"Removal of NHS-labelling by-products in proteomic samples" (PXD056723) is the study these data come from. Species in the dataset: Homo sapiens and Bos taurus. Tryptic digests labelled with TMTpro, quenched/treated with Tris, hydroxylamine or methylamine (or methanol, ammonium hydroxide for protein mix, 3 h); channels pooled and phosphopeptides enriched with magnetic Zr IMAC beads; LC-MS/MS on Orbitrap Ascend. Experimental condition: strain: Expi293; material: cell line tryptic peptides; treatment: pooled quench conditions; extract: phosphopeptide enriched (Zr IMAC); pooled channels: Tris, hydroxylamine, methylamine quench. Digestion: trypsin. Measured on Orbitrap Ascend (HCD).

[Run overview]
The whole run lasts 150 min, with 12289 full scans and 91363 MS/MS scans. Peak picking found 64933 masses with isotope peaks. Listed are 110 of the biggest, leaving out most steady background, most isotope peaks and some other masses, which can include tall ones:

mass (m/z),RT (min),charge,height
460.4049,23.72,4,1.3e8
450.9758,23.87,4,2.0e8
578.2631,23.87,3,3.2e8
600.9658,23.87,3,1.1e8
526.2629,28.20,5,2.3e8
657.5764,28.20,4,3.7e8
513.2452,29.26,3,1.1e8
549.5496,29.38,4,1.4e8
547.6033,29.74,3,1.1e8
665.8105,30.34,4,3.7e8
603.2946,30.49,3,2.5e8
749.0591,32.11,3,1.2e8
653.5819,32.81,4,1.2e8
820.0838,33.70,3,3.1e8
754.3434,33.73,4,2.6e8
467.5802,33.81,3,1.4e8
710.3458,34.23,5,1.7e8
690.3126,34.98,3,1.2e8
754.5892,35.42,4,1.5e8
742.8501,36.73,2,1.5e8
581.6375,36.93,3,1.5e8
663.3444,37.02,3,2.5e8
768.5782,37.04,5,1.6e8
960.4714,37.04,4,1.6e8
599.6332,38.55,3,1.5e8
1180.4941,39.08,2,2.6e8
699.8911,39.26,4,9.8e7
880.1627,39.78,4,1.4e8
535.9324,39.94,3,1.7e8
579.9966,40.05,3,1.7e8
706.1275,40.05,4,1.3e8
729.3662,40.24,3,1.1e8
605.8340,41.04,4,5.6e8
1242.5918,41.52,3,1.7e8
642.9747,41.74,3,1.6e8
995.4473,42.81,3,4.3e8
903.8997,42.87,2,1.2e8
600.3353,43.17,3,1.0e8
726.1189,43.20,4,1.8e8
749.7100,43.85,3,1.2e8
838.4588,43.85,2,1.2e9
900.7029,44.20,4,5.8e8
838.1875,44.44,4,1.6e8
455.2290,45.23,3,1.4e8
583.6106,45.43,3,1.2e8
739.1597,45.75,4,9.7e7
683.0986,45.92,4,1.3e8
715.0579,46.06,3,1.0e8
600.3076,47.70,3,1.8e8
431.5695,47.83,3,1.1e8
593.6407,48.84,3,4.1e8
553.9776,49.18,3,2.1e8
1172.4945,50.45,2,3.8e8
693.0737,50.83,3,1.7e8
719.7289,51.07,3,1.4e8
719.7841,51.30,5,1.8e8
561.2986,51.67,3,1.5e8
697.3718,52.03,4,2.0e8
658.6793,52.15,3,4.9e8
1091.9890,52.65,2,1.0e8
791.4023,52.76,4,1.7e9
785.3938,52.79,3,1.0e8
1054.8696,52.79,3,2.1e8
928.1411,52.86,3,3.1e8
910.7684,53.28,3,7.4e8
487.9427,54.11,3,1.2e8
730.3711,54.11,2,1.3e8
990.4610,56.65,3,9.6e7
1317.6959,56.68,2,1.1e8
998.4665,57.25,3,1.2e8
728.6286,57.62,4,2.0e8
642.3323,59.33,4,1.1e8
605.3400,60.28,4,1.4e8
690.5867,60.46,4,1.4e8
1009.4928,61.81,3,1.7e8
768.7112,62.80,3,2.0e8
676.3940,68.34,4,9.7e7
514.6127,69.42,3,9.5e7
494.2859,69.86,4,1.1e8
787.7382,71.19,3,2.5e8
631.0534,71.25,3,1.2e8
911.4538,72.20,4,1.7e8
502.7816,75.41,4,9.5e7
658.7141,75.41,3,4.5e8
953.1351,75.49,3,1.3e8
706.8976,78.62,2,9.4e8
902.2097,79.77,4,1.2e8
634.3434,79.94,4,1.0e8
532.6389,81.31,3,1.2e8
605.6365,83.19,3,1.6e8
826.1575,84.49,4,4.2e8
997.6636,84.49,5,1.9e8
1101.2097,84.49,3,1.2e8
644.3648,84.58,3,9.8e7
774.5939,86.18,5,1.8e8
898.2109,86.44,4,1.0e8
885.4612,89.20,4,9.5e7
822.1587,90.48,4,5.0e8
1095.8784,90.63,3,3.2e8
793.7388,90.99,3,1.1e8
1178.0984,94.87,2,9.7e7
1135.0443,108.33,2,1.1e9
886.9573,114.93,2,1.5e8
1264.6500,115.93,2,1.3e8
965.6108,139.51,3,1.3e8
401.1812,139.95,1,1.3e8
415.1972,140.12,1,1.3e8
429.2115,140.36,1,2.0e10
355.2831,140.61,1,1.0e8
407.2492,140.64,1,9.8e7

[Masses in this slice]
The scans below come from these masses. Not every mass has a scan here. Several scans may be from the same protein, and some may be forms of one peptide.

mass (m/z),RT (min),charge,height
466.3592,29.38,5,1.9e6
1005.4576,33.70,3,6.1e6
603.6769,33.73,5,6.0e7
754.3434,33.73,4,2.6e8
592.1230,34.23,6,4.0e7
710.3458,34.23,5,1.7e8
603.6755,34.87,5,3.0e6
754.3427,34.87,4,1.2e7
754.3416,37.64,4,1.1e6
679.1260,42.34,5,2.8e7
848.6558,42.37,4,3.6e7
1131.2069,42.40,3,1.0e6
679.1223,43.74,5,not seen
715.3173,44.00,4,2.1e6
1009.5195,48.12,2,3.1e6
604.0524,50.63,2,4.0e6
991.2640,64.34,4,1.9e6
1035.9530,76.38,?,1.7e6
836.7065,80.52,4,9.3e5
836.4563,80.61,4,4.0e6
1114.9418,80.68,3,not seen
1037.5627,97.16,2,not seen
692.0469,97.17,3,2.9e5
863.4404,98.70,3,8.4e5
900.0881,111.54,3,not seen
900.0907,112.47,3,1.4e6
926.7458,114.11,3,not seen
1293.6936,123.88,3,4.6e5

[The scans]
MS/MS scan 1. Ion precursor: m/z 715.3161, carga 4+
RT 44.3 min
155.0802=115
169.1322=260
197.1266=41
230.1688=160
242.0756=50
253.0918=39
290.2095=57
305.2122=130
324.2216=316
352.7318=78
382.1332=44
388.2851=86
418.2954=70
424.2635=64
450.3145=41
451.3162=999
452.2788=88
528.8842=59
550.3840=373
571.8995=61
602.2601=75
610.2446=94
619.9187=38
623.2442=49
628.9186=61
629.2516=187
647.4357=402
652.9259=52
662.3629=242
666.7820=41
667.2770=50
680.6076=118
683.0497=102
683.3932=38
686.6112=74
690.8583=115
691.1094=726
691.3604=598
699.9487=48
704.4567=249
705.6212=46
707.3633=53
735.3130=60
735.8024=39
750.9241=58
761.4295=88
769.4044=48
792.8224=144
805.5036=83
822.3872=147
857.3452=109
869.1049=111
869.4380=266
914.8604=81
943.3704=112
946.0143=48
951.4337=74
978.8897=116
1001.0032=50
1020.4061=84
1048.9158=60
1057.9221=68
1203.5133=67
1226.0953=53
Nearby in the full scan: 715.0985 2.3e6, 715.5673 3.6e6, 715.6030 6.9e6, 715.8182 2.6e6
Interpreted peaks:
451.3162  y1
647.4357  y3
550.3840  y2
324.2216  y3(2+)
704.4567  y4
822.3872  b5-98
792.8224  b11-98(2+)
305.2122  whole tag
857.3452  b12-98(2+)
452.2788  b1
805.5036  y5
352.7318  y4(2+)
602.2601  b8-98(2+)
951.4337  b6-98
1203.5133  b8-98
735.3130  b10-98(2+)
707.3633  b4-98
382.1332  int DEH
666.7820  b9-98(2+)
Likeliest peptide: (tmtpro)-FAS(ph)DDEHDEHDENGATGPVK(tmtpro)
Confidence: almost certain, 99%
Alternative assignments: none in contention

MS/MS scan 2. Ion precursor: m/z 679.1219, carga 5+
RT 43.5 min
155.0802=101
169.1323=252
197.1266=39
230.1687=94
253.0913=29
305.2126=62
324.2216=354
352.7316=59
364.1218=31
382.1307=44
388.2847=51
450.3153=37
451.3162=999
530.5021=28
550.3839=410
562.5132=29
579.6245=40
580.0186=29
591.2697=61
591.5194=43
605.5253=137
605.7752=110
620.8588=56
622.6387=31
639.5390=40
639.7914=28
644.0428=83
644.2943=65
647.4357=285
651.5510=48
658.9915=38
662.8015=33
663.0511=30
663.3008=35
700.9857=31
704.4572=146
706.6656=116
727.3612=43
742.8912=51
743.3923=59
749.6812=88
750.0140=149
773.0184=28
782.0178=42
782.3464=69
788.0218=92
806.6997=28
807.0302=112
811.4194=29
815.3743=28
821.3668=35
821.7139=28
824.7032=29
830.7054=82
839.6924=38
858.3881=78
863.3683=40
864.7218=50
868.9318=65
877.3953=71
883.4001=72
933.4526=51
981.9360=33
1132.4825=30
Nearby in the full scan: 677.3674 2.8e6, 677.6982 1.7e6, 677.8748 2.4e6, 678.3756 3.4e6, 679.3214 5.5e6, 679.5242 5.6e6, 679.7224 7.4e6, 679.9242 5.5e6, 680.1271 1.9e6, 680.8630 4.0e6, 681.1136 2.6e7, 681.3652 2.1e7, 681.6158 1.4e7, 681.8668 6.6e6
Compared with scan 1, this peptide measures about 533.34 Da heavier. Recurring here: that scan's y1, y2, y3, y3(2+), y4 and y4(2+).
Interpreted peaks:
451.3162  y1
550.3839  y2
324.2216  y3(2+)
647.4357  y3
169.1323  int PV-28
704.4572  y4
155.0802  int GP
782.3464  b14(3+)
868.9318  b10-98(2+)
305.2126  whole tag
352.7316  y4(2+)
743.3923  b8-98(2+) M+1
620.8588  b6-98(2+)
742.8912  b8-98(2+)
933.4526  b11-98(2+)
382.1307  int DEH
727.3612  b7(2+)
197.1266  int PV
364.1218  int DEH-18
700.9857  b12(3+)
253.0913  int HD
811.4194  b9-98(2+)
Likeliest peptide: (tmtpro)-TK(tmtpro)FAS(ph)DDEHDEHDENGATGPVK(tmtpro)
Confidence: more likely than not, 70%
Alternative assignments: (tmtpro)-T(ph)K(tmtpro)FASDDEHDEHDENGATGPVK(tmtpro) (less likely, 25%)
The site of the modification is ambiguous.

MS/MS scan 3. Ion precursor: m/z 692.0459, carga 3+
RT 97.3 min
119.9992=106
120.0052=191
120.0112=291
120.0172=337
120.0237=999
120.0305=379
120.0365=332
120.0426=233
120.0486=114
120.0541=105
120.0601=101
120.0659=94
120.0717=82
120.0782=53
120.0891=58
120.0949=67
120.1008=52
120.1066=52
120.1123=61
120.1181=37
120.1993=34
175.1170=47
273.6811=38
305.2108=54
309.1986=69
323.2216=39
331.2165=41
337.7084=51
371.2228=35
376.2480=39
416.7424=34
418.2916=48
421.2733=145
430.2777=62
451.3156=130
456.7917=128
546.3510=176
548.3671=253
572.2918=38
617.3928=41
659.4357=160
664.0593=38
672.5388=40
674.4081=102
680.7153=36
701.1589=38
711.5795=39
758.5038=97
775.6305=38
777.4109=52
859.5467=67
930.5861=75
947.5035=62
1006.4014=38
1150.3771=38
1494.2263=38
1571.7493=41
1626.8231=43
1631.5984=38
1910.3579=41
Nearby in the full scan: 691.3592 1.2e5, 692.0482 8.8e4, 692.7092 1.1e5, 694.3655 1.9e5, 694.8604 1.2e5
Interpreted peaks:
548.3671  y2
546.3510  b2
659.4357  b3
451.3156  y1
674.4081  y4-98
758.5038  b4
930.5861  b6
309.1986  y3-98(2+)
859.5467  b5
947.5035  y7-98
305.2108  whole tag
337.7084  y4-98(2+)
418.2916  b1
617.3928  y3-98
371.2228  int VTAV
416.7424  y6-98(2+)
Likeliest peptide: (tmtpro)-IQIVTAVDASGS(ph)PK(tmtpro)
Confidence: almost certain, 99%
Alternative assignments: none in contention

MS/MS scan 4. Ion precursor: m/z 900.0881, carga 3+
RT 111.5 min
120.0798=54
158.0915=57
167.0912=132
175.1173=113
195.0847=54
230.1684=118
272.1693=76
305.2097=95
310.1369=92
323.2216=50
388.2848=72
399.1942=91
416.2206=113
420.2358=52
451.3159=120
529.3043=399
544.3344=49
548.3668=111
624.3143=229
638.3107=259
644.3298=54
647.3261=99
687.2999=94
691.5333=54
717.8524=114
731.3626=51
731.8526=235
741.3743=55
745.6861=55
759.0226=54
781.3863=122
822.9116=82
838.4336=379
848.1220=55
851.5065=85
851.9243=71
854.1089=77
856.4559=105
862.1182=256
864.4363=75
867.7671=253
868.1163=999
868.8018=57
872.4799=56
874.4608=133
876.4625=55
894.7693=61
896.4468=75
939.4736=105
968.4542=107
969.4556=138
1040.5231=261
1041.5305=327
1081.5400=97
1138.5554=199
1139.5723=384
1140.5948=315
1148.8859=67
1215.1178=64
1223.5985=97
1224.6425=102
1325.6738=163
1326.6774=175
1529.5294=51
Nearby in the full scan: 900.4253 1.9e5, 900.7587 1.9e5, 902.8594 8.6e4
Interpreted peaks:
529.3043  y5
838.4336  y8
1041.5305  y10 M+1
1040.5231  y10
638.3107  b10-98(2+)
1138.5554  b9-98
1326.6774  y12 M+1
1325.6738  y12
416.2206  y4
175.1173  y1
968.4542  b7-98
939.4736  y9
1081.5400  b8-98
305.2097  whole tag
687.2999  b10(2+)
310.1369  int PPD
399.1942  y4-17
158.0915  y1-17
741.3743  y7
120.0798  imm(F)
644.3298  y6
Likeliest peptide: (tmtpro)-S(ph)FSTGSDLGHWVTTPPDIPGSR
Confidence: about even, 50%
Alternative assignments: (tmtpro)-SFS(ph)TGSDLGHWVTTPPDIPGSR (less likely, 25%); (tmtpro)-SFSTGS(ph)DLGHWVTTPPDIPGSR (less likely, 15%); (tmtpro)-SFST(ph)GSDLGHWVTTPPDIPGSR (less likely, 5%)
The site of the modification is ambiguous.

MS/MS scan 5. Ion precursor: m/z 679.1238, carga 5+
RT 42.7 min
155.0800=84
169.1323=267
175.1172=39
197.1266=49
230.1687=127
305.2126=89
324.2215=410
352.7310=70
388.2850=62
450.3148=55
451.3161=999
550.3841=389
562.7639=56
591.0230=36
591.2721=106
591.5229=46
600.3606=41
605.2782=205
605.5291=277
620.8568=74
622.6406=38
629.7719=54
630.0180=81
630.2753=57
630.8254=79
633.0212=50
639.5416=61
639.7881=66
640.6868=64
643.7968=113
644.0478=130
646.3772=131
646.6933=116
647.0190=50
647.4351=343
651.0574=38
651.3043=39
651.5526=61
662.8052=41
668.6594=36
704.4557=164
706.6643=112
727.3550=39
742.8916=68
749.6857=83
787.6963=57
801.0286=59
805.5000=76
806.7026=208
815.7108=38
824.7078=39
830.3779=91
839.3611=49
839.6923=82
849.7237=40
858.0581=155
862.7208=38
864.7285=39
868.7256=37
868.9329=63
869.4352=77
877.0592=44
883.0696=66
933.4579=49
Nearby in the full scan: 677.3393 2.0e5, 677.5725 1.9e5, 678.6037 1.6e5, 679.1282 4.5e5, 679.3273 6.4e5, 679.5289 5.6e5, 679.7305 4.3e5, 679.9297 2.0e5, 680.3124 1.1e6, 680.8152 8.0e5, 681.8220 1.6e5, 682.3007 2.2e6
Against scan 1, this peptide measures about 533.35 Da heavier. The peaks in common include scan 1's y1, y2, y3, y3(2+), y4, y4(2+) and y5.
Interpreted peaks:
451.3161  y1
324.2215  y3(2+)
550.3841  y2
647.4351  y3
169.1323  int PV-28
704.4557  y4
305.2126  whole tag
155.0800  int GP
839.6923  b16(3+) M+1
869.4352  b10-98(2+) M+1
805.5000  y5
620.8568  b6-98(2+)
352.7310  y4(2+)
742.8916  b8-98(2+)
868.9329  b10-98(2+)
197.1266  int PV
839.3611  b16(3+)
933.4579  b11-98(2+)
727.3550  b7(2+)
Likeliest peptide: (tmtpro)-TK(tmtpro)FAS(ph)DDEHDEHDENGATGPVK(tmtpro)
Confidence: more likely than not, 80%
Alternative assignments: (tmtpro)-T(ph)K(tmtpro)FASDDEHDEHDENGATGPVK(tmtpro) (less likely, 20%)
The site of the modification is ambiguous.

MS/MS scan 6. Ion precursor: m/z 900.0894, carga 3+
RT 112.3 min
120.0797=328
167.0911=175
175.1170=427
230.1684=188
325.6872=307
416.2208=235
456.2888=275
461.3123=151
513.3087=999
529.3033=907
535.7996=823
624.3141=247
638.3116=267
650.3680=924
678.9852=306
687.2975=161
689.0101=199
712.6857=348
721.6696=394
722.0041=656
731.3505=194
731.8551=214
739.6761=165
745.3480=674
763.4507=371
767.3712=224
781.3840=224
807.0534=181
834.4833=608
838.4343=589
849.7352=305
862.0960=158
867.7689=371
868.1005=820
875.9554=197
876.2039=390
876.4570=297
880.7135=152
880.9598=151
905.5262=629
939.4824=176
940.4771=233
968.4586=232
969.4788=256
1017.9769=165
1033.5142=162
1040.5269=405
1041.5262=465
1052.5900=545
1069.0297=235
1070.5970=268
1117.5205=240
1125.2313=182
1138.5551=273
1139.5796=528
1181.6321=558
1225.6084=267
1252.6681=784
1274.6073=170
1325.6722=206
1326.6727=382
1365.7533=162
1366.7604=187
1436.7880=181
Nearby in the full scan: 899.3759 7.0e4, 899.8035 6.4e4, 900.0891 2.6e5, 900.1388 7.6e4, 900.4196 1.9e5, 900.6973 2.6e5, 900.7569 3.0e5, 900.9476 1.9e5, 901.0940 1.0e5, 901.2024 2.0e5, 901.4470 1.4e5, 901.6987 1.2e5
Interpreted peaks:
529.3033  y5
838.4343  y8
1041.5262  y10 M+1
175.1170  y1
1040.5269  y10
120.0797  imm(F)
1138.5551  b9-98
638.3116  b10-98(2+)
416.2208  y4
968.4586  b7-98
731.8551  b11-98(2+) M+1
1325.6722  y12
731.3505  b11-98(2+)
939.4824  y9
687.2975  b10(2+)
Likeliest peptide: (tmtpro)-SFS(ph)TGSDLGHWVTTPPDIPGSR
Confidence: about even, 40%
Alternative assignments: (tmtpro)-S(ph)FSTGSDLGHWVTTPPDIPGSR (less likely, 30%); (tmtpro)-SFSTGS(ph)DLGHWVTTPPDIPGSR (less likely, 10%); (tmtpro)-SFST(ph)GSDLGHWVTTPPDIPGSR (less likely, 10%)
The site of the modification is ambiguous.

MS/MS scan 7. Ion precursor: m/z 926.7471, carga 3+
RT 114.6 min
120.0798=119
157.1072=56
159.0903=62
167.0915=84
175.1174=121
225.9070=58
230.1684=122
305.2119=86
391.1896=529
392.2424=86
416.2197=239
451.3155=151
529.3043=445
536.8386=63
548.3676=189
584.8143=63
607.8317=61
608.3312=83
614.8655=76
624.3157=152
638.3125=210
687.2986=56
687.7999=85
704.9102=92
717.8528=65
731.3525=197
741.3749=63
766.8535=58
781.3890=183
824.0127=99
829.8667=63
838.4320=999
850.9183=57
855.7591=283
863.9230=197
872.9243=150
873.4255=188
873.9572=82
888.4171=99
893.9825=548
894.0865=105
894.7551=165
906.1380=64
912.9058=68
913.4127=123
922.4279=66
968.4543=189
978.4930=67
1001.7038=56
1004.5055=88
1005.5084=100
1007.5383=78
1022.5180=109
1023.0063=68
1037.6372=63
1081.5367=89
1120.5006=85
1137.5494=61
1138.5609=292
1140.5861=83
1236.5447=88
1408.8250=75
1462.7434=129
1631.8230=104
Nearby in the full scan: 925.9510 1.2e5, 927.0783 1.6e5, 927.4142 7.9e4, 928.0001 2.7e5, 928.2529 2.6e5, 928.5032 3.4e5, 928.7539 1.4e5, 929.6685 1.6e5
Interpreted peaks:
838.4320  y8
529.3043  y5
1138.5609  b9-98
416.2197  y4
638.3125  b10-98(2+)
731.3525  b11-98(2+)
968.4543  b7-98
175.1174  y1
120.0798  imm(F)
1022.5180  y10-98
894.0865  prec-98(3+)
1081.5367  b8-98
1236.5447  b9
305.2119  whole tag
392.2424  b1
687.7999  b10(2+) M+1
1120.5006  y10
608.3312  b3-98
741.3749  y7
829.8667  b12(2+)
159.0903  imm(W)
157.1072  y1-18
687.2986  b10(2+)
Likeliest peptide: (tmtpro)-SFS(ph)TGSDLGHWVTT(ph)PPDIPGSR
Confidence: about even, 50%
Alternative assignments: (tmtpro)-SFSTGS(ph)DLGHWVTT(ph)PPDIPGSR (less likely, 15%); (tmtpro)-SFS(ph)TGSDLGHWVT(ph)TPPDIPGSR (less likely, 15%); (tmtpro)-SFST(ph)GSDLGHWVTT(ph)PPDIPGSR (less likely, 10%)
The site of the modification is ambiguous.

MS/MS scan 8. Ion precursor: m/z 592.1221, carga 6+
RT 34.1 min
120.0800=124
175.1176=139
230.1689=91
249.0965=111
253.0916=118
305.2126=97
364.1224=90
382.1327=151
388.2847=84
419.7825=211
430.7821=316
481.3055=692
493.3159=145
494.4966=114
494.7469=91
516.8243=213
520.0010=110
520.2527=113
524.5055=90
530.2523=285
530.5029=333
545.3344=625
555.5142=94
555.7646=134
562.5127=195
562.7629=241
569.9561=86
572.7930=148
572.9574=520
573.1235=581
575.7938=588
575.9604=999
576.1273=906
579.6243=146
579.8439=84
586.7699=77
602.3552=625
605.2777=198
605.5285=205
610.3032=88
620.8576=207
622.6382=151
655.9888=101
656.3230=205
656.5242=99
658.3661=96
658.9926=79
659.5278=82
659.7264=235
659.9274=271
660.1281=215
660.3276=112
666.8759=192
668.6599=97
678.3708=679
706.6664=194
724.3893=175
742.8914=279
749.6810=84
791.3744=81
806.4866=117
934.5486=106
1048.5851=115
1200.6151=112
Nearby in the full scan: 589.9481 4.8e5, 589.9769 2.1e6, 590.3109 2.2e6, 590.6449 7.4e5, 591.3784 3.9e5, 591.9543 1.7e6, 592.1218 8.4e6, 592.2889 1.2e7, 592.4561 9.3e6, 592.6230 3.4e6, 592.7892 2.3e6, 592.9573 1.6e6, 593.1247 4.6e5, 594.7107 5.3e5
Interpreted peaks:
575.9604  prec-98(6+) M+1
576.1273  prec-98(6+) M+2
481.3055  y6(2+)
678.3708  b7-98(2+)
545.3344  y8(2+)
602.3552  y9(2+)
575.7938  prec-98(6+)
430.7821  y5(2+)
742.8914  b8-98(2+)
516.8243  y7(2+)
419.7825  b2(2+)
620.8576  b6-98(2+)
656.3230  y15(3+) M+1
666.8759  y10(2+)
724.3893  y11(2+)
382.1327  int DEH
493.3159  b3(2+)
175.1176  y1
120.0800  imm(F)
655.9888  y15(3+)
305.2126  whole tag
658.3661  y10-17(2+)
364.1224  int DEH-18
610.3032  y14(3+)
Likeliest peptide: (tmtpro)-TK(tmtpro)FAS(ph)DDEHDEHDENGATGPVK(tmtpro)R
Confidence: highly likely, 95%
Alternative assignments: none in contention

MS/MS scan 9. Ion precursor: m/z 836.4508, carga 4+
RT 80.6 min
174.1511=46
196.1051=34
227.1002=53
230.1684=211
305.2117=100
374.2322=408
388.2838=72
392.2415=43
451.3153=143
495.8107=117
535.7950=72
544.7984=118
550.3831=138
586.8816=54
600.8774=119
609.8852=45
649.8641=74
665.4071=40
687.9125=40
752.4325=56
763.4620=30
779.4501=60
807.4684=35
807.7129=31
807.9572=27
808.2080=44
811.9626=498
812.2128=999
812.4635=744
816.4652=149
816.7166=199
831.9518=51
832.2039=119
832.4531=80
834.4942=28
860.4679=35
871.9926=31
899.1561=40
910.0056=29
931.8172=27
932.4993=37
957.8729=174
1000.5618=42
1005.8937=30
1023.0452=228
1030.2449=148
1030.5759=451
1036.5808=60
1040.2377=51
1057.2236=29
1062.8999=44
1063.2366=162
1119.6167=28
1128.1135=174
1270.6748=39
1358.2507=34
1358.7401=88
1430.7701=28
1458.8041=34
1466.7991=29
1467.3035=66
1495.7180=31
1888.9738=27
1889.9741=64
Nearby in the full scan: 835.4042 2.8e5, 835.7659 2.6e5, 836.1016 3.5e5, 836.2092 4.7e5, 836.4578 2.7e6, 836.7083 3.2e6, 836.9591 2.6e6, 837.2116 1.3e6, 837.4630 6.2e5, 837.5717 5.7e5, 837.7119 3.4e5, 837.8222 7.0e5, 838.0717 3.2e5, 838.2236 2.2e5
Interpreted peaks:
812.2128  prec-98(4+) M+1
812.4635  prec-98(4+) M+2
811.9626  prec-98(4+)
1023.0452  y12(2+)
957.8729  y17(3+)
1128.1135  y14(2+)
451.3153  y1
550.3831  y2
832.2039  prec-17(4+)
600.8774  b6-98(2+)
544.7984  b4(2+)
495.8107  b4-98(2+)
305.2117  whole tag
832.4531  prec-17(4+) M+1
649.8641  b6(2+)
535.7950  b4-18(2+)
779.4501  y4
752.4325  y7(2+)
227.1002  int PE
831.9518  prec-18(4+)
665.4071  y3
687.9125  y6(2+)
860.4679  y9(2+)
763.4620  b9-98(2+)
910.0056  y10(2+)
931.8172  b16(3+)
Likeliest peptide: (tmtpro)-S(ph)PSK(tmtpro)PLPEVTDEYK(tmtpro)NDVK(tmtpro)
Confidence: about even, 55%
Alternative assignments: (tmtpro)-SPS(ph)K(tmtpro)PLPEVTDEYK(tmtpro)NDVK(tmtpro) (about even, 40%)
The site of the modification is ambiguous.

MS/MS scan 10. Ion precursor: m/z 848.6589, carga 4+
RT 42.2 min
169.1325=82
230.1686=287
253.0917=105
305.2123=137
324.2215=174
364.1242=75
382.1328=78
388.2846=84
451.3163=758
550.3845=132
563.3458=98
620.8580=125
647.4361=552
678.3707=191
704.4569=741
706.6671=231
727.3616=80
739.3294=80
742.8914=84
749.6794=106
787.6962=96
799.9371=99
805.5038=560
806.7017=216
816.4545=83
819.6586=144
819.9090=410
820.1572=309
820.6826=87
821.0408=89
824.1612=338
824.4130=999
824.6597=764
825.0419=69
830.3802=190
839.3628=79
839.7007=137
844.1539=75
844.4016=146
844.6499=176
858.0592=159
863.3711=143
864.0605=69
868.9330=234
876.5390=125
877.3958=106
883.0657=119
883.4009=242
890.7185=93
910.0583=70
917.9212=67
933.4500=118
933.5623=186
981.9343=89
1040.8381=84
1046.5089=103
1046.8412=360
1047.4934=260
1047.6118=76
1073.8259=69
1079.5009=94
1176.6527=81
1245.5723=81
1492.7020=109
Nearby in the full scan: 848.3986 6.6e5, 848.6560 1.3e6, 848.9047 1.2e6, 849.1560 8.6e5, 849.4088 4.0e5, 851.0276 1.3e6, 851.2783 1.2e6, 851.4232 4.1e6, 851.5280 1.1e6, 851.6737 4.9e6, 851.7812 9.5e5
Relative to scan 1, the neutral mass is about 533.37 Da heavier. Shared peaks include scan 1's y1, y2, y3, y3(2+), y4 and y5.
Interpreted peaks:
824.4130  prec-98(4+) M+1
824.6597  prec-98(4+) M+2
451.3163  y1
704.4569  y4
805.5038  y5
647.4361  y3
824.1612  prec-98(4+)
868.9330  b10-98(2+)
678.3707  b7-98(2+)
933.5623  y7
844.6499  prec-17(4+) M+1
324.2215  y3(2+)
844.4016  prec-17(4+)
839.7007  b16(3+) M+1
305.2123  whole tag
550.3845  y2
876.5390  y6
620.8580  b6-98(2+)
933.4500  b11-98(2+)
253.0917  int HD
563.3458  b5-98(2+)
742.8914  b8-98(2+)
1176.6527  y9
739.3294  b13(3+)
727.3616  b7(2+)
839.3628  b16(3+)
382.1328  int DEH
1047.6118  y8
844.1539  prec-18(4+)
364.1242  int DEH-18
917.9212  b10(2+)
Likeliest peptide: (tmtpro)-T(ph)K(tmtpro)FASDDEHDEHDENGATGPVK(tmtpro)
Confidence: about even, 55%
Alternative assignments: (tmtpro)-TK(tmtpro)FAS(ph)DDEHDEHDENGATGPVK(tmtpro) (about even, 45%)
The site of the modification is ambiguous.

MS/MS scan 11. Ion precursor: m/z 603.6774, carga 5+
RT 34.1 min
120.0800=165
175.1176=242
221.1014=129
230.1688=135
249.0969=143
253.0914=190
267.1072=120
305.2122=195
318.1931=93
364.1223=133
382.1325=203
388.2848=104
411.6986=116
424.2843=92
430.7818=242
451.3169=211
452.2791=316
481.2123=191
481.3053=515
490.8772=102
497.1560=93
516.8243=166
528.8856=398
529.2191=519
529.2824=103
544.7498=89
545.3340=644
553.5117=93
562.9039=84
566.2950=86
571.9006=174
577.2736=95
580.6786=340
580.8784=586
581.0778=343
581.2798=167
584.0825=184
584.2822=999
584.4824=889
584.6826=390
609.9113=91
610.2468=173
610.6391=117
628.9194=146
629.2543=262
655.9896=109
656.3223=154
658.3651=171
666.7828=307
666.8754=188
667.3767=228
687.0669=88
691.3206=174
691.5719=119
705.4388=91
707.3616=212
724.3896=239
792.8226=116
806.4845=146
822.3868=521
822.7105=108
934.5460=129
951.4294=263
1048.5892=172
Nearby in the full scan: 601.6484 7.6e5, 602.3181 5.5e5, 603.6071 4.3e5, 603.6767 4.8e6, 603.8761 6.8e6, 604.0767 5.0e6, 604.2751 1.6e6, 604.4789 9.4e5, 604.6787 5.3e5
Against scan 8, the neutral mass is about 533.34 Da lighter. Shared peaks include scan 8's y1, y5(2+), y6(2+), y7(2+), y8(2+), y10(2+), y11(2+) and y15(3+).
Interpreted peaks:
545.3340  y8(2+)
822.3868  b5-98
481.3053  y6(2+)
452.2791  b1
666.7828  b9-98(2+)
951.4294  b6-98
175.1176  y1
430.7818  y5(2+)
724.3896  y11(2+)
667.3767  y10(2+) M+1
707.3616  b4-98
382.1325  int DEH
305.2122  whole tag
666.8754  y10(2+)
584.0825  prec-98(5+)
658.3651  y10-17(2+)
516.8243  y7(2+)
120.0800  imm(F)
656.3223  y15(3+) M+1
364.1223  int DEH-18
792.8226  b11-98(2+)
655.9896  y15(3+)
497.1560  int DDEH
424.2843  a1
544.7498  b7-98(2+)
Likeliest peptide: (tmtpro)-FAS(ph)DDEHDEHDENGATGPVK(tmtpro)R
Confidence: almost certain, 99%
Alternative assignments: none in contention

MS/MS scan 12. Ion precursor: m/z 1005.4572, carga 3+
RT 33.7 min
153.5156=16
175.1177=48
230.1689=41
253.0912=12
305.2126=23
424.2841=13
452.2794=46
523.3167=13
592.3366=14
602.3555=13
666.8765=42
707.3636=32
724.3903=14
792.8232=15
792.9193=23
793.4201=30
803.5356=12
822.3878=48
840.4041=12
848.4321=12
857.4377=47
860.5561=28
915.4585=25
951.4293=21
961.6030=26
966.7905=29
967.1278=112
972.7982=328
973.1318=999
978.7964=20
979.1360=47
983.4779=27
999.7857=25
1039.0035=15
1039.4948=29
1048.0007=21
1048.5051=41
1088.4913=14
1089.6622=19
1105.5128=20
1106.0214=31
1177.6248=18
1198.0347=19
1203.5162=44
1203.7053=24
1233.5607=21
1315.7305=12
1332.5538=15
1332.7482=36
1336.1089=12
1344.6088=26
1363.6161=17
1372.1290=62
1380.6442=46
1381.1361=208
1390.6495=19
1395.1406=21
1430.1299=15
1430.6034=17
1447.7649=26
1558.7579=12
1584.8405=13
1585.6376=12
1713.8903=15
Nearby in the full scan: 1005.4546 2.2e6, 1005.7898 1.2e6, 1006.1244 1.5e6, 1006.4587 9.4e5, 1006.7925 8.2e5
The same neutral mass as scan 11, at another charge and at about the same time. Shared peaks include scan 11's b1, y1, y10(2+) and y11(2+).
Interpreted peaks:
973.1318  prec-98(3+) M+1
972.7982  prec-98(3+)
175.1177  y1
822.3878  b5-98
857.4377  y13(2+)
452.2794  b1
1203.5162  b8-98
666.8765  y10(2+)
1048.5051  y16(2+) M+1
1332.7482  y10
707.3636  b4-98
1106.0214  y17(2+) M+1
793.4201  y12(2+) M+1
1039.4948  y16-17(2+)
860.5561  y5
983.4779  y15(2+)
961.6030  y6
1447.7649  y11
999.7857  prec-17(3+)
1203.7053  y9
305.2126  whole tag
792.9193  y12(2+)
951.4293  b6-98
1048.0007  y16(2+)
1105.5128  y17(2+)
1089.6622  y8
1332.5538  b9-98
792.8232  b11-98(2+)
1039.0035  y16-18(2+)
1088.4913  b7-98
592.3366  b3-98
724.3903  y11(2+)
602.3555  y9(2+)
424.2841  a1
523.3167  b2
1584.8405  y12
1315.7305  y10-17
803.5356  y4
848.4321  y13-18(2+)
Likeliest peptide: (tmtpro)-FAS(ph)DDEHDEHDENGATGPVK(tmtpro)R
Confidence: almost certain, 99%
Alternative assignments: none in contention

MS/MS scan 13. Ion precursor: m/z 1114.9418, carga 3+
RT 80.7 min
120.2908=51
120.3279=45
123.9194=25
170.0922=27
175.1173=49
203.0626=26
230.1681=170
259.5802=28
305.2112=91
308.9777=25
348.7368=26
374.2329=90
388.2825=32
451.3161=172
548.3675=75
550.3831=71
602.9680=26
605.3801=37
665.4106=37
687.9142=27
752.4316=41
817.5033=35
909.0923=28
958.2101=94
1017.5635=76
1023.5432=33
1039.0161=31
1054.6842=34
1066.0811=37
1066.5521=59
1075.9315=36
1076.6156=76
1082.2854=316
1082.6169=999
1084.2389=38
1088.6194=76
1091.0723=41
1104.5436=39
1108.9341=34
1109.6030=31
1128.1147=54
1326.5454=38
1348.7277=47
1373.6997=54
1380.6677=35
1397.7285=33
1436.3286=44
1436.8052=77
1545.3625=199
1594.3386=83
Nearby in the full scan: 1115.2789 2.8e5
Interpreted peaks:
1082.6169  prec-98(3+) M+1
1082.2854  prec-98(3+)
451.3161  y1
305.2112  whole tag
1017.5635  b13-98(2+)
550.3831  y2
1066.5521  b13(2+)
1128.1147  y14(2+)
1436.3286  y17(2+)
752.4316  y7(2+)
665.4106  y3
1108.9341  prec-18(3+)
687.9142  y6(2+)
Likeliest peptide: (tmtpro)-S(ph)PSK(tmtpro)PLPEVTDEYK(tmtpro)NDVK(tmtpro)
Confidence: highly likely, 85%
Alternative assignments: none in contention

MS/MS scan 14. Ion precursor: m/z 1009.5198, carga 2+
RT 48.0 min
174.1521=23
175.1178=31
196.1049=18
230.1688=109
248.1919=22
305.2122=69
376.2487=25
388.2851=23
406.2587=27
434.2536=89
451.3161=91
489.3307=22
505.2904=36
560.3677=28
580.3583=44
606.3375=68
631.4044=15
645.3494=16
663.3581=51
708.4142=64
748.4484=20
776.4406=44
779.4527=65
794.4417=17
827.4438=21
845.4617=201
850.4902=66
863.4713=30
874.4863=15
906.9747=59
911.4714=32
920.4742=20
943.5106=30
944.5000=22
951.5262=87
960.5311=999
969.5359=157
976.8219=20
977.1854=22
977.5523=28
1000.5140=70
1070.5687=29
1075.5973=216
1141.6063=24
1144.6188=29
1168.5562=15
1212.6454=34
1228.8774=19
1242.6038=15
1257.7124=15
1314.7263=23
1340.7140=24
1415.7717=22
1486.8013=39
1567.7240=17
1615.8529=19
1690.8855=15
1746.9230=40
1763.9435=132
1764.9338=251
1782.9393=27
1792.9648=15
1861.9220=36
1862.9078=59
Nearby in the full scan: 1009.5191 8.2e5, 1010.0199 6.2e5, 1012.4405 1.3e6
Interpreted peaks:
960.5311  prec-98(2+)
1075.5973  y7
845.4617  b6-98
451.3161  y1
434.2536  b1
1000.5140  prec-18(2+)
305.2122  whole tag
606.3375  b3
850.4902  y5
779.4527  y4
708.4142  y3
663.3581  b4
580.3583  y2
776.4406  b5
1486.8013  y12-98
505.2904  b2
1212.6454  b10-98
1144.6188  y8-98
1070.5687  b8-98
406.2587  a1
1141.6063  b9-98
1340.7140  b11-98
1314.7263  y10-98
1415.7717  y11-98
748.4484  a5
1567.7240  b12
645.3494  b4-18
1257.7124  y9-98
1168.5562  b8
1242.6038  y8
Likeliest peptide: (tmtpro)-EATGLS(ph)PQAAQEK(tmtpro)
Confidence: almost certain, 99%
Alternative assignments: none in contention

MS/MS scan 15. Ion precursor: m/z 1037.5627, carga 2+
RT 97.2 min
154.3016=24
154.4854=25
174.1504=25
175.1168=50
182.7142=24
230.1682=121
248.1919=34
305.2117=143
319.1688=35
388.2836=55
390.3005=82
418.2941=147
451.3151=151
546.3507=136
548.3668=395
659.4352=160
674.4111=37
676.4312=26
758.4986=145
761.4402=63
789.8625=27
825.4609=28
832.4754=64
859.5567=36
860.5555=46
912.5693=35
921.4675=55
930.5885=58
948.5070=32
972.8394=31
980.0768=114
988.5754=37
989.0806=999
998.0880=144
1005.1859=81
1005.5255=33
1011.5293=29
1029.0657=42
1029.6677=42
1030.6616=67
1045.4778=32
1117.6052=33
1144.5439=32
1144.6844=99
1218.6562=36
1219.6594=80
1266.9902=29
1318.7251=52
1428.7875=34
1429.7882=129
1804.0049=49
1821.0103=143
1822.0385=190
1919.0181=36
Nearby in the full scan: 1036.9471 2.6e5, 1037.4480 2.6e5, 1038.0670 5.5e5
Same neutral mass as scan 3, in a different charge state and at about the same time. Shared peaks include that scan's b1, b2, b3, b4, b5, b6, y1 and y2.
Interpreted peaks:
548.3668  y2
659.4352  b3
451.3151  y1
418.2941  b1
758.4986  b4
305.2117  whole tag
546.3507  b2
1144.6844  b8
390.3005  a1
832.4754  y6-98
761.4402  y5-98
930.5885  b6
988.5754  prec-98(2+)
674.4111  y4-98
1218.6562  y10-98
859.5567  b5
912.5693  b6-18
1428.7875  b12-98
1117.6052  y9-98
1045.4778  y7
1144.5439  y8
Likeliest peptide: (tmtpro)-IQIVTAVDASGS(ph)PK(tmtpro)
Confidence: highly likely, 85%
Alternative assignments: (tmtpro)-IQIVTAVDAS(ph)GSPK(tmtpro) (less likely, 10%)
The site of the modification is ambiguous.

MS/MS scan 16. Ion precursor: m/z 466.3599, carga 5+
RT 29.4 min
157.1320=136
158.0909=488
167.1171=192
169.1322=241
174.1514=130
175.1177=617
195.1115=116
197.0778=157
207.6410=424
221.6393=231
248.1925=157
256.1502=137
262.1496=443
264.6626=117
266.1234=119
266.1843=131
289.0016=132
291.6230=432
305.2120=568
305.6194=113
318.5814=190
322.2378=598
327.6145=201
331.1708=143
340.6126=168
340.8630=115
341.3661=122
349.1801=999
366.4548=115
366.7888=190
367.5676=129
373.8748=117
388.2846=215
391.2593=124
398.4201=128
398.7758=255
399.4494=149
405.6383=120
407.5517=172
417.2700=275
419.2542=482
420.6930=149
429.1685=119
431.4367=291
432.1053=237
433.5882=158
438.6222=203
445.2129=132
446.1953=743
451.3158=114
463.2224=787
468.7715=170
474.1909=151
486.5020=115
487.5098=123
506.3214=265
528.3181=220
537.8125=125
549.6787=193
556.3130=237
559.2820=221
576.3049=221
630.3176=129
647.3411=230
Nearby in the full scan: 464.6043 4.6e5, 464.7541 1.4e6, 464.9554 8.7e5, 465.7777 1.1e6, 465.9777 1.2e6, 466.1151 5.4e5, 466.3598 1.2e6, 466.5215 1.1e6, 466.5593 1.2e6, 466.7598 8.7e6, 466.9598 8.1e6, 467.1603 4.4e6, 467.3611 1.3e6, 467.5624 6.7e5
Interpreted peaks: none made
Likeliest peptide: no confident match

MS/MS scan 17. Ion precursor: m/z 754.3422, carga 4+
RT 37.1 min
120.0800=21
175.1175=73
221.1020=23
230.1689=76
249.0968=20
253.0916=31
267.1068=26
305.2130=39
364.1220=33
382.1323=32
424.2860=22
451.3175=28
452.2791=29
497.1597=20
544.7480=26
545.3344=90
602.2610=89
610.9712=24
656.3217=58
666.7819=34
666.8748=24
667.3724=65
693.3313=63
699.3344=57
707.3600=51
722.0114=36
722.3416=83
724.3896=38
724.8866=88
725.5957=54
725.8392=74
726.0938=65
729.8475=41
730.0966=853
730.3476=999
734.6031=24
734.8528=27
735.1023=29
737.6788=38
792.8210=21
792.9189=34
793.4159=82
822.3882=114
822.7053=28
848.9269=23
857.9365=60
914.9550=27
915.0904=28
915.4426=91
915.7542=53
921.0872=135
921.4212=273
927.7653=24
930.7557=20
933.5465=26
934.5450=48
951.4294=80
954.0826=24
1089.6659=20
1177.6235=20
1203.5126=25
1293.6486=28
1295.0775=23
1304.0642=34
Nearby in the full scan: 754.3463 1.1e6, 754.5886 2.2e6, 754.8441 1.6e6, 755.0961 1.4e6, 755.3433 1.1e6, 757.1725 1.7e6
Same neutral mass as scan 12, at another charge, but 3 min later. The peaks in common include scan 12's b1, y1, y8, y10(2+), y11(2+) and y12(2+).
Interpreted peaks:
822.3882  b5-98
545.3344  y8(2+)
602.2610  b8-98(2+)
951.4294  b6-98
175.1175  y1
707.3600  b4-98
729.8475  prec-98(4+)
305.2130  whole tag
724.3896  y11(2+)
666.7819  b9-98(2+)
792.9189  y12(2+)
452.2791  b1
914.9550  y14(2+)
544.7480  b7-98(2+)
1203.5126  b8-98
666.8748  y10(2+)
848.9269  y13-17(2+)
424.2860  a1
792.8210  b11-98(2+)
120.0800  imm(F)
1089.6659  y8
Likeliest peptide: (tmtpro)-FAS(ph)DDEHDEHDENGATGPVK(tmtpro)R
Confidence: almost certain, 99%
Alternative assignments: none in contention

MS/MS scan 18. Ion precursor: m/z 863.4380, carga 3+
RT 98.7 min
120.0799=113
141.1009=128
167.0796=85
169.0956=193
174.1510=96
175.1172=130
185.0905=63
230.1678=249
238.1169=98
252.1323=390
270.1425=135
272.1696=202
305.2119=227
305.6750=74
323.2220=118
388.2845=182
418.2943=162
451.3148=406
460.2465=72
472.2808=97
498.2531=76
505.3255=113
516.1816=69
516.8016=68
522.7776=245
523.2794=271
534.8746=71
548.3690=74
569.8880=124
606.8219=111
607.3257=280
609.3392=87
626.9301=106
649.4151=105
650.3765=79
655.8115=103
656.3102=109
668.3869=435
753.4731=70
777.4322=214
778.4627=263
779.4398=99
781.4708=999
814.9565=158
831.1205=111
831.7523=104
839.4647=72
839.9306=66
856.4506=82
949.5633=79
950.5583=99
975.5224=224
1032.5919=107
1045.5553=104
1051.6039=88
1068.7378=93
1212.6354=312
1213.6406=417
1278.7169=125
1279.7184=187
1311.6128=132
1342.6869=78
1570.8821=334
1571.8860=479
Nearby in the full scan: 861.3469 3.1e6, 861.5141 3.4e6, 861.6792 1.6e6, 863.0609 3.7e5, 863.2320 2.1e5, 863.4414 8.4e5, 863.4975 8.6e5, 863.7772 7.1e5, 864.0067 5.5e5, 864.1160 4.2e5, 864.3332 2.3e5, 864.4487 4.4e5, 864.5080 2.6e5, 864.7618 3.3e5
Interpreted peaks:
781.4708  b4
668.3869  b3
1213.6406  y12-98 M+1
252.1323  int PAT-18
1212.6354  y12-98
523.2794  y10-98(2+) M+1
522.7776  y10-98(2+)
305.2119  whole tag
975.5224  y9
777.4322  y7
272.1696  y2
1279.7184  b9 M+1
418.2943  b1
270.1425  int PAT
175.1172  y1
1278.7169  b9
505.3255  b2
606.8219  y12-98(2+)
656.3102  y12(2+) M+1
1032.5919  b7-18
655.8115  y12(2+)
472.2808  y4
609.3392  y5
949.5633  b6
650.3765  b3-18
498.2531  int PATVE
753.4731  a4
Likeliest peptide: (tmtpro)-LSYLPATVEPAS(ph)PTPAHSLPR
Confidence: highly likely, 90%
Alternative assignments: none in contention

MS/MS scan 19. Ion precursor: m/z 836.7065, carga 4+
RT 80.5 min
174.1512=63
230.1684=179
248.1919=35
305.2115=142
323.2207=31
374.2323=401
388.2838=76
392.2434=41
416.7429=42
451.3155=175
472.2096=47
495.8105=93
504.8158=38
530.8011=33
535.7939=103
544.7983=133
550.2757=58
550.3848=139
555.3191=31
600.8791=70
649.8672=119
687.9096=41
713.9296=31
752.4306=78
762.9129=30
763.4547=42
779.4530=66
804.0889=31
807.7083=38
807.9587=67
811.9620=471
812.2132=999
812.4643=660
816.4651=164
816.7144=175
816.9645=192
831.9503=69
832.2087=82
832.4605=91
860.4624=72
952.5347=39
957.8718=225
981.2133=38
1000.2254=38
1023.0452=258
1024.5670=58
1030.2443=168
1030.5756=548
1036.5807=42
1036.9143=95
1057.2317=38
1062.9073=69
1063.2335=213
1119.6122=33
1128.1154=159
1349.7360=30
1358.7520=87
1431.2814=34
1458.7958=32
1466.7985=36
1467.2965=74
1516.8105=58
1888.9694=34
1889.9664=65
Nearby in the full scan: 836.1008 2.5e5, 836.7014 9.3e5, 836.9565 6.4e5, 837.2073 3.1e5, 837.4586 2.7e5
Interpreted peaks:
812.2132  prec-98(4+) M+1
812.4643  prec-98(4+) M+2
811.9620  prec-98(4+)
1023.0452  y12(2+)
957.8718  y17(3+)
451.3155  y1
1128.1154  y14(2+)
305.2115  whole tag
550.3848  y2
544.7983  b4(2+)
649.8672  b6(2+)
535.7939  b4-18(2+)
495.8105  b4-98(2+)
832.4605  prec-18(4+) M+2
832.2087  prec-18(4+) M+1
752.4306  y7(2+)
860.4624  y9(2+)
600.8791  b6-98(2+)
831.9503  prec-18(4+)
779.4530  y4
472.2096  b1
763.4547  b9-98(2+)
687.9096  y6(2+)
1119.6122  y14-17(2+)
713.9296  b8-98(2+)
762.9129  b8(2+)
Likeliest peptide: (tmtpro)-S(ph)PSK(tmtpro)PLPEVTDEYK(tmtpro)NDVK(tmtpro) at M+1
Confidence: highly likely, 95%
Alternative assignments: none in contention

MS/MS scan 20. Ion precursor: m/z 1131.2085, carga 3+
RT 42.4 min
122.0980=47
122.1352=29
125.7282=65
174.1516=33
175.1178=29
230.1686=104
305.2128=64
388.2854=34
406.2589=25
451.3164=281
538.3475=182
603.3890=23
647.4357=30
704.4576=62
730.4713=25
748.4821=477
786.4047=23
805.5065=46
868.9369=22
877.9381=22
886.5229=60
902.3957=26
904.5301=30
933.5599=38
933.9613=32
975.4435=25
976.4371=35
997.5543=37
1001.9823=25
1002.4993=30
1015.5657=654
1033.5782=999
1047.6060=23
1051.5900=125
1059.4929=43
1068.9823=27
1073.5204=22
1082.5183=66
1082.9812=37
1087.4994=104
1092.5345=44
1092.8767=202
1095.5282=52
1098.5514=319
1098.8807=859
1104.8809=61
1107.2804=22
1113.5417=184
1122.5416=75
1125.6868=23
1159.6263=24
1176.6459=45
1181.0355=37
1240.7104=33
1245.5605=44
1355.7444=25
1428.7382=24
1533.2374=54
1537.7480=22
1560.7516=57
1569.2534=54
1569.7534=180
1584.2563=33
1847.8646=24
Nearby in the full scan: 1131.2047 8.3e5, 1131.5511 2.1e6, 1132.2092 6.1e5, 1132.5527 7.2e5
Against scan 1, the neutral mass is about 533.37 Da heavier. Recurring here: scan 1's y1, y3, y4 and y5.
Interpreted peaks:
1098.8807  prec-98(3+) M+1
1098.5514  prec-98(3+)
451.3164  y1
305.2128  whole tag
704.4576  y4
805.5065  y5
1176.6459  y9
1059.4929  b13-98(2+)
933.5599  y7
1181.0355  b15-98(2+)
1240.7104  b6-98
647.4357  y3
1355.7444  b7-98
406.2589  b1
1001.9823  b12-98(2+)
1159.6263  y9-17
1428.7382  y11
1125.6868  b5-98
1047.6060  y8
868.9369  b10-98(2+)
Likeliest peptide: (tmtpro)-TK(tmtpro)FAS(ph)DDEHDEHDENGATGPVK(tmtpro)
Confidence: almost certain, 98%
Alternative assignments: none in contention

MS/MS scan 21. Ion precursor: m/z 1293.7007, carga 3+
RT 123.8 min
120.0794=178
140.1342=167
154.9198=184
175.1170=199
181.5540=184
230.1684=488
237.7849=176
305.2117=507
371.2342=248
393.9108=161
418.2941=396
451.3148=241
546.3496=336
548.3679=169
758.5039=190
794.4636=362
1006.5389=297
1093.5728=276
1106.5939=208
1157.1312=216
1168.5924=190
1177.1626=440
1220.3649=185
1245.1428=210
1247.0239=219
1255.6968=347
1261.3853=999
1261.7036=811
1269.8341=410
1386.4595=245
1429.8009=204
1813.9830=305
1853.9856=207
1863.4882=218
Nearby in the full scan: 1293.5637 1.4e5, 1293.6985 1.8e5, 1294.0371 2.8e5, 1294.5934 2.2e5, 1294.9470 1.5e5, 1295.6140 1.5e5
Interpreted peaks:
305.2117  whole tag
1177.1626  y17(2+)
418.2941  b1
794.4636  y6
546.3496  b2
1006.5389  y8
1093.5728  y9
451.3148  y1
758.5039  b4
120.0794  imm(F)
Likeliest peptide: (tmtpro)-IQIVT(ph)AVDASGSPK(tmtpro)QQFILTSPDGAGTGK(tmtpro)
Confidence: about even, 45%
Alternative assignments: (tmtpro)-IQIVTAVDASGS(ph)PK(tmtpro)QQFILTSPDGAGTGK(tmtpro) (less likely, 35%); (tmtpro)-IQIVTAVDAS(ph)GSPK(tmtpro)QQFILTSPDGAGTGK(tmtpro) (less likely, 10%)
The site of the modification is ambiguous.

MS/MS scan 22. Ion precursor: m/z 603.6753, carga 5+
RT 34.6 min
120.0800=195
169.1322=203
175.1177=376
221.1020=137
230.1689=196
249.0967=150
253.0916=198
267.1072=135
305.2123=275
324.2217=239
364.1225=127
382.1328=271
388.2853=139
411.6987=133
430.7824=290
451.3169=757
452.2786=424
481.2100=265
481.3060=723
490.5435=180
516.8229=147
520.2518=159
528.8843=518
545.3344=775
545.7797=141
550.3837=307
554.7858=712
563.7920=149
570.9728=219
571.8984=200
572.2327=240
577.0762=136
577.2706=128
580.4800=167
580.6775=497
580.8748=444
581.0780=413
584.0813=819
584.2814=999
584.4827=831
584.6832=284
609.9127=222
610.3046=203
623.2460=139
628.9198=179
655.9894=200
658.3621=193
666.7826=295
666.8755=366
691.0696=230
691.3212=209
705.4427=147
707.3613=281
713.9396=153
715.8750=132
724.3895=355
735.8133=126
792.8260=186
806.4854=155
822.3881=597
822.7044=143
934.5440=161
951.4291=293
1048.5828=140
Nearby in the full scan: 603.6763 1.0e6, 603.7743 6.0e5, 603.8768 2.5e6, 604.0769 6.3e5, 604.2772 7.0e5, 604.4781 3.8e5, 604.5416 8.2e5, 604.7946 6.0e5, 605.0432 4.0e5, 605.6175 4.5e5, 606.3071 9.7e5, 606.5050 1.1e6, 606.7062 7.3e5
Same neutral mass as scan 17, at another charge, but 3 min earlier. Recurring here: that scan's b1, y1, y8(2+), y10(2+) and y11(2+).
Interpreted peaks:
584.2814  prec-98(5+) M+1
584.4827  prec-98(5+) M+2
584.0813  prec-98(5+)
545.3344  y8(2+)
481.3060  y6(2+)
822.3881  b5-98
452.2786  b1
175.1177  y1
666.8755  y10(2+)
724.3895  y11(2+)
666.7826  b9-98(2+)
951.4291  b6-98
430.7824  y5(2+)
584.6832  prec-98(5+) M+3
707.3613  b4-98
305.2123  whole tag
382.1328  int DEH
610.3046  y14(3+)
655.9894  y15(3+)
120.0800  imm(F)
658.3621  y10-17(2+)
792.8260  b11-98(2+)
516.8229  y7(2+)
715.8750  y11-17(2+)
364.1225  int DEH-18
Likeliest peptide: (tmtpro)-FAS(ph)DDEHDEHDENGATGPVK(tmtpro)R
Confidence: almost certain, 99%
Alternative assignments: none in contention

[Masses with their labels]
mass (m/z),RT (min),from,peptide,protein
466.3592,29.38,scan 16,not assigned,-
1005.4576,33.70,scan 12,(tmtpro)-FAS(ph)DDEHDEHDENGATGPVK(tmtpro)R,SSB
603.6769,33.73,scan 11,(tmtpro)-FAS(ph)DDEHDEHDENGATGPVK(tmtpro)R,SSB
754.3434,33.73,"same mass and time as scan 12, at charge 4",(tmtpro)-FAS(ph)DDEHDEHDENGATGPVK(tmtpro)R,SSB
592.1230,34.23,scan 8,(tmtpro)-TK(tmtpro)FAS(ph)DDEHDEHDENGATGPVK(tmtpro)R,SSB
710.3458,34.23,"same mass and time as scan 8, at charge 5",(tmtpro)-TK(tmtpro)FAS(ph)DDEHDEHDENGATGPVK(tmtpro)R,SSB
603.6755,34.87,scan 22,(tmtpro)-FAS(ph)DDEHDEHDENGATGPVK(tmtpro)R,SSB
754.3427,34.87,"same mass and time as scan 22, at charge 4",(tmtpro)-FAS(ph)DDEHDEHDENGATGPVK(tmtpro)R,SSB
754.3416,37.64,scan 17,(tmtpro)-FAS(ph)DDEHDEHDENGATGPVK(tmtpro)R,SSB
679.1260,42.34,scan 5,(tmtpro)-TK(tmtpro)FAS(ph)DDEHDEHDENGATGPVK(tmtpro) (site uncertain),SSB
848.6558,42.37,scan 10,(tmtpro)-T(ph)K(tmtpro)FASDDEHDEHDENGATGPVK(tmtpro) (site uncertain),SSB
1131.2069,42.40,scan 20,(tmtpro)-TK(tmtpro)FAS(ph)DDEHDEHDENGATGPVK(tmtpro),SSB
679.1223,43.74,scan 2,(tmtpro)-TK(tmtpro)FAS(ph)DDEHDEHDENGATGPVK(tmtpro) (site uncertain),SSB
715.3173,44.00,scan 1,(tmtpro)-FAS(ph)DDEHDEHDENGATGPVK(tmtpro),SSB
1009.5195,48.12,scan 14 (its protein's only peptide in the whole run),(tmtpro)-EATGLS(ph)PQAAQEK(tmtpro),ZKSCAN1 (rests on one peptide)
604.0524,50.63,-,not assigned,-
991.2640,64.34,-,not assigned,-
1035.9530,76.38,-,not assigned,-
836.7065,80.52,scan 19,(tmtpro)-S(ph)PSK(tmtpro)PLPEVTDEYK(tmtpro)NDVK(tmtpro) at M+1,SSB
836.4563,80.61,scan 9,(tmtpro)-S(ph)PSK(tmtpro)PLPEVTDEYK(tmtpro)NDVK(tmtpro) (site uncertain),SSB
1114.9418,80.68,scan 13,(tmtpro)-S(ph)PSK(tmtpro)PLPEVTDEYK(tmtpro)NDVK(tmtpro),SSB
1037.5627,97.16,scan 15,(tmtpro)-IQIVTAVDASGS(ph)PK(tmtpro) (site uncertain),NR2C2
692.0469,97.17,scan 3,(tmtpro)-IQIVTAVDASGS(ph)PK(tmtpro),NR2C2
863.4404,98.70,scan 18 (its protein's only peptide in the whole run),(tmtpro)-LSYLPATVEPAS(ph)PTPAHSLPR,SPHK2 (rests on one peptide)
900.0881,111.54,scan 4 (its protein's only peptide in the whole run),(tmtpro)-S(ph)FSTGSDLGHWVTTPPDIPGSR (site uncertain),SLC25A46 (rests on one peptide)
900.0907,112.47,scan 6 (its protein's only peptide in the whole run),(tmtpro)-SFS(ph)TGSDLGHWVTTPPDIPGSR (site uncertain),SLC25A46 (rests on one peptide)
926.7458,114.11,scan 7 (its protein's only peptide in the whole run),(tmtpro)-SFS(ph)TGSDLGHWVTT(ph)PPDIPGSR (site uncertain),SLC25A46 (rests on one peptide)
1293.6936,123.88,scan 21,(tmtpro)-IQIVT(ph)AVDASGSPK(tmtpro)QQFILTSPDGAGTGK(tmtpro) (site uncertain),NR2C2

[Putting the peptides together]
- Scans 1, 2, 5, 8, 9, 10, 11, 12, 13, 17, 19, 20 and 22: 5 peptides of Lupus La protein (SSB, P05455). These scans cover residues 92-109 and 362-384 of its 408 residues.
- Scans 3, 15 and 21: 2 peptides of Nuclear receptor subfamily 2 group C member 2 (NR2C2, P49116). These scans cover residues 35-63 of its 596 residues.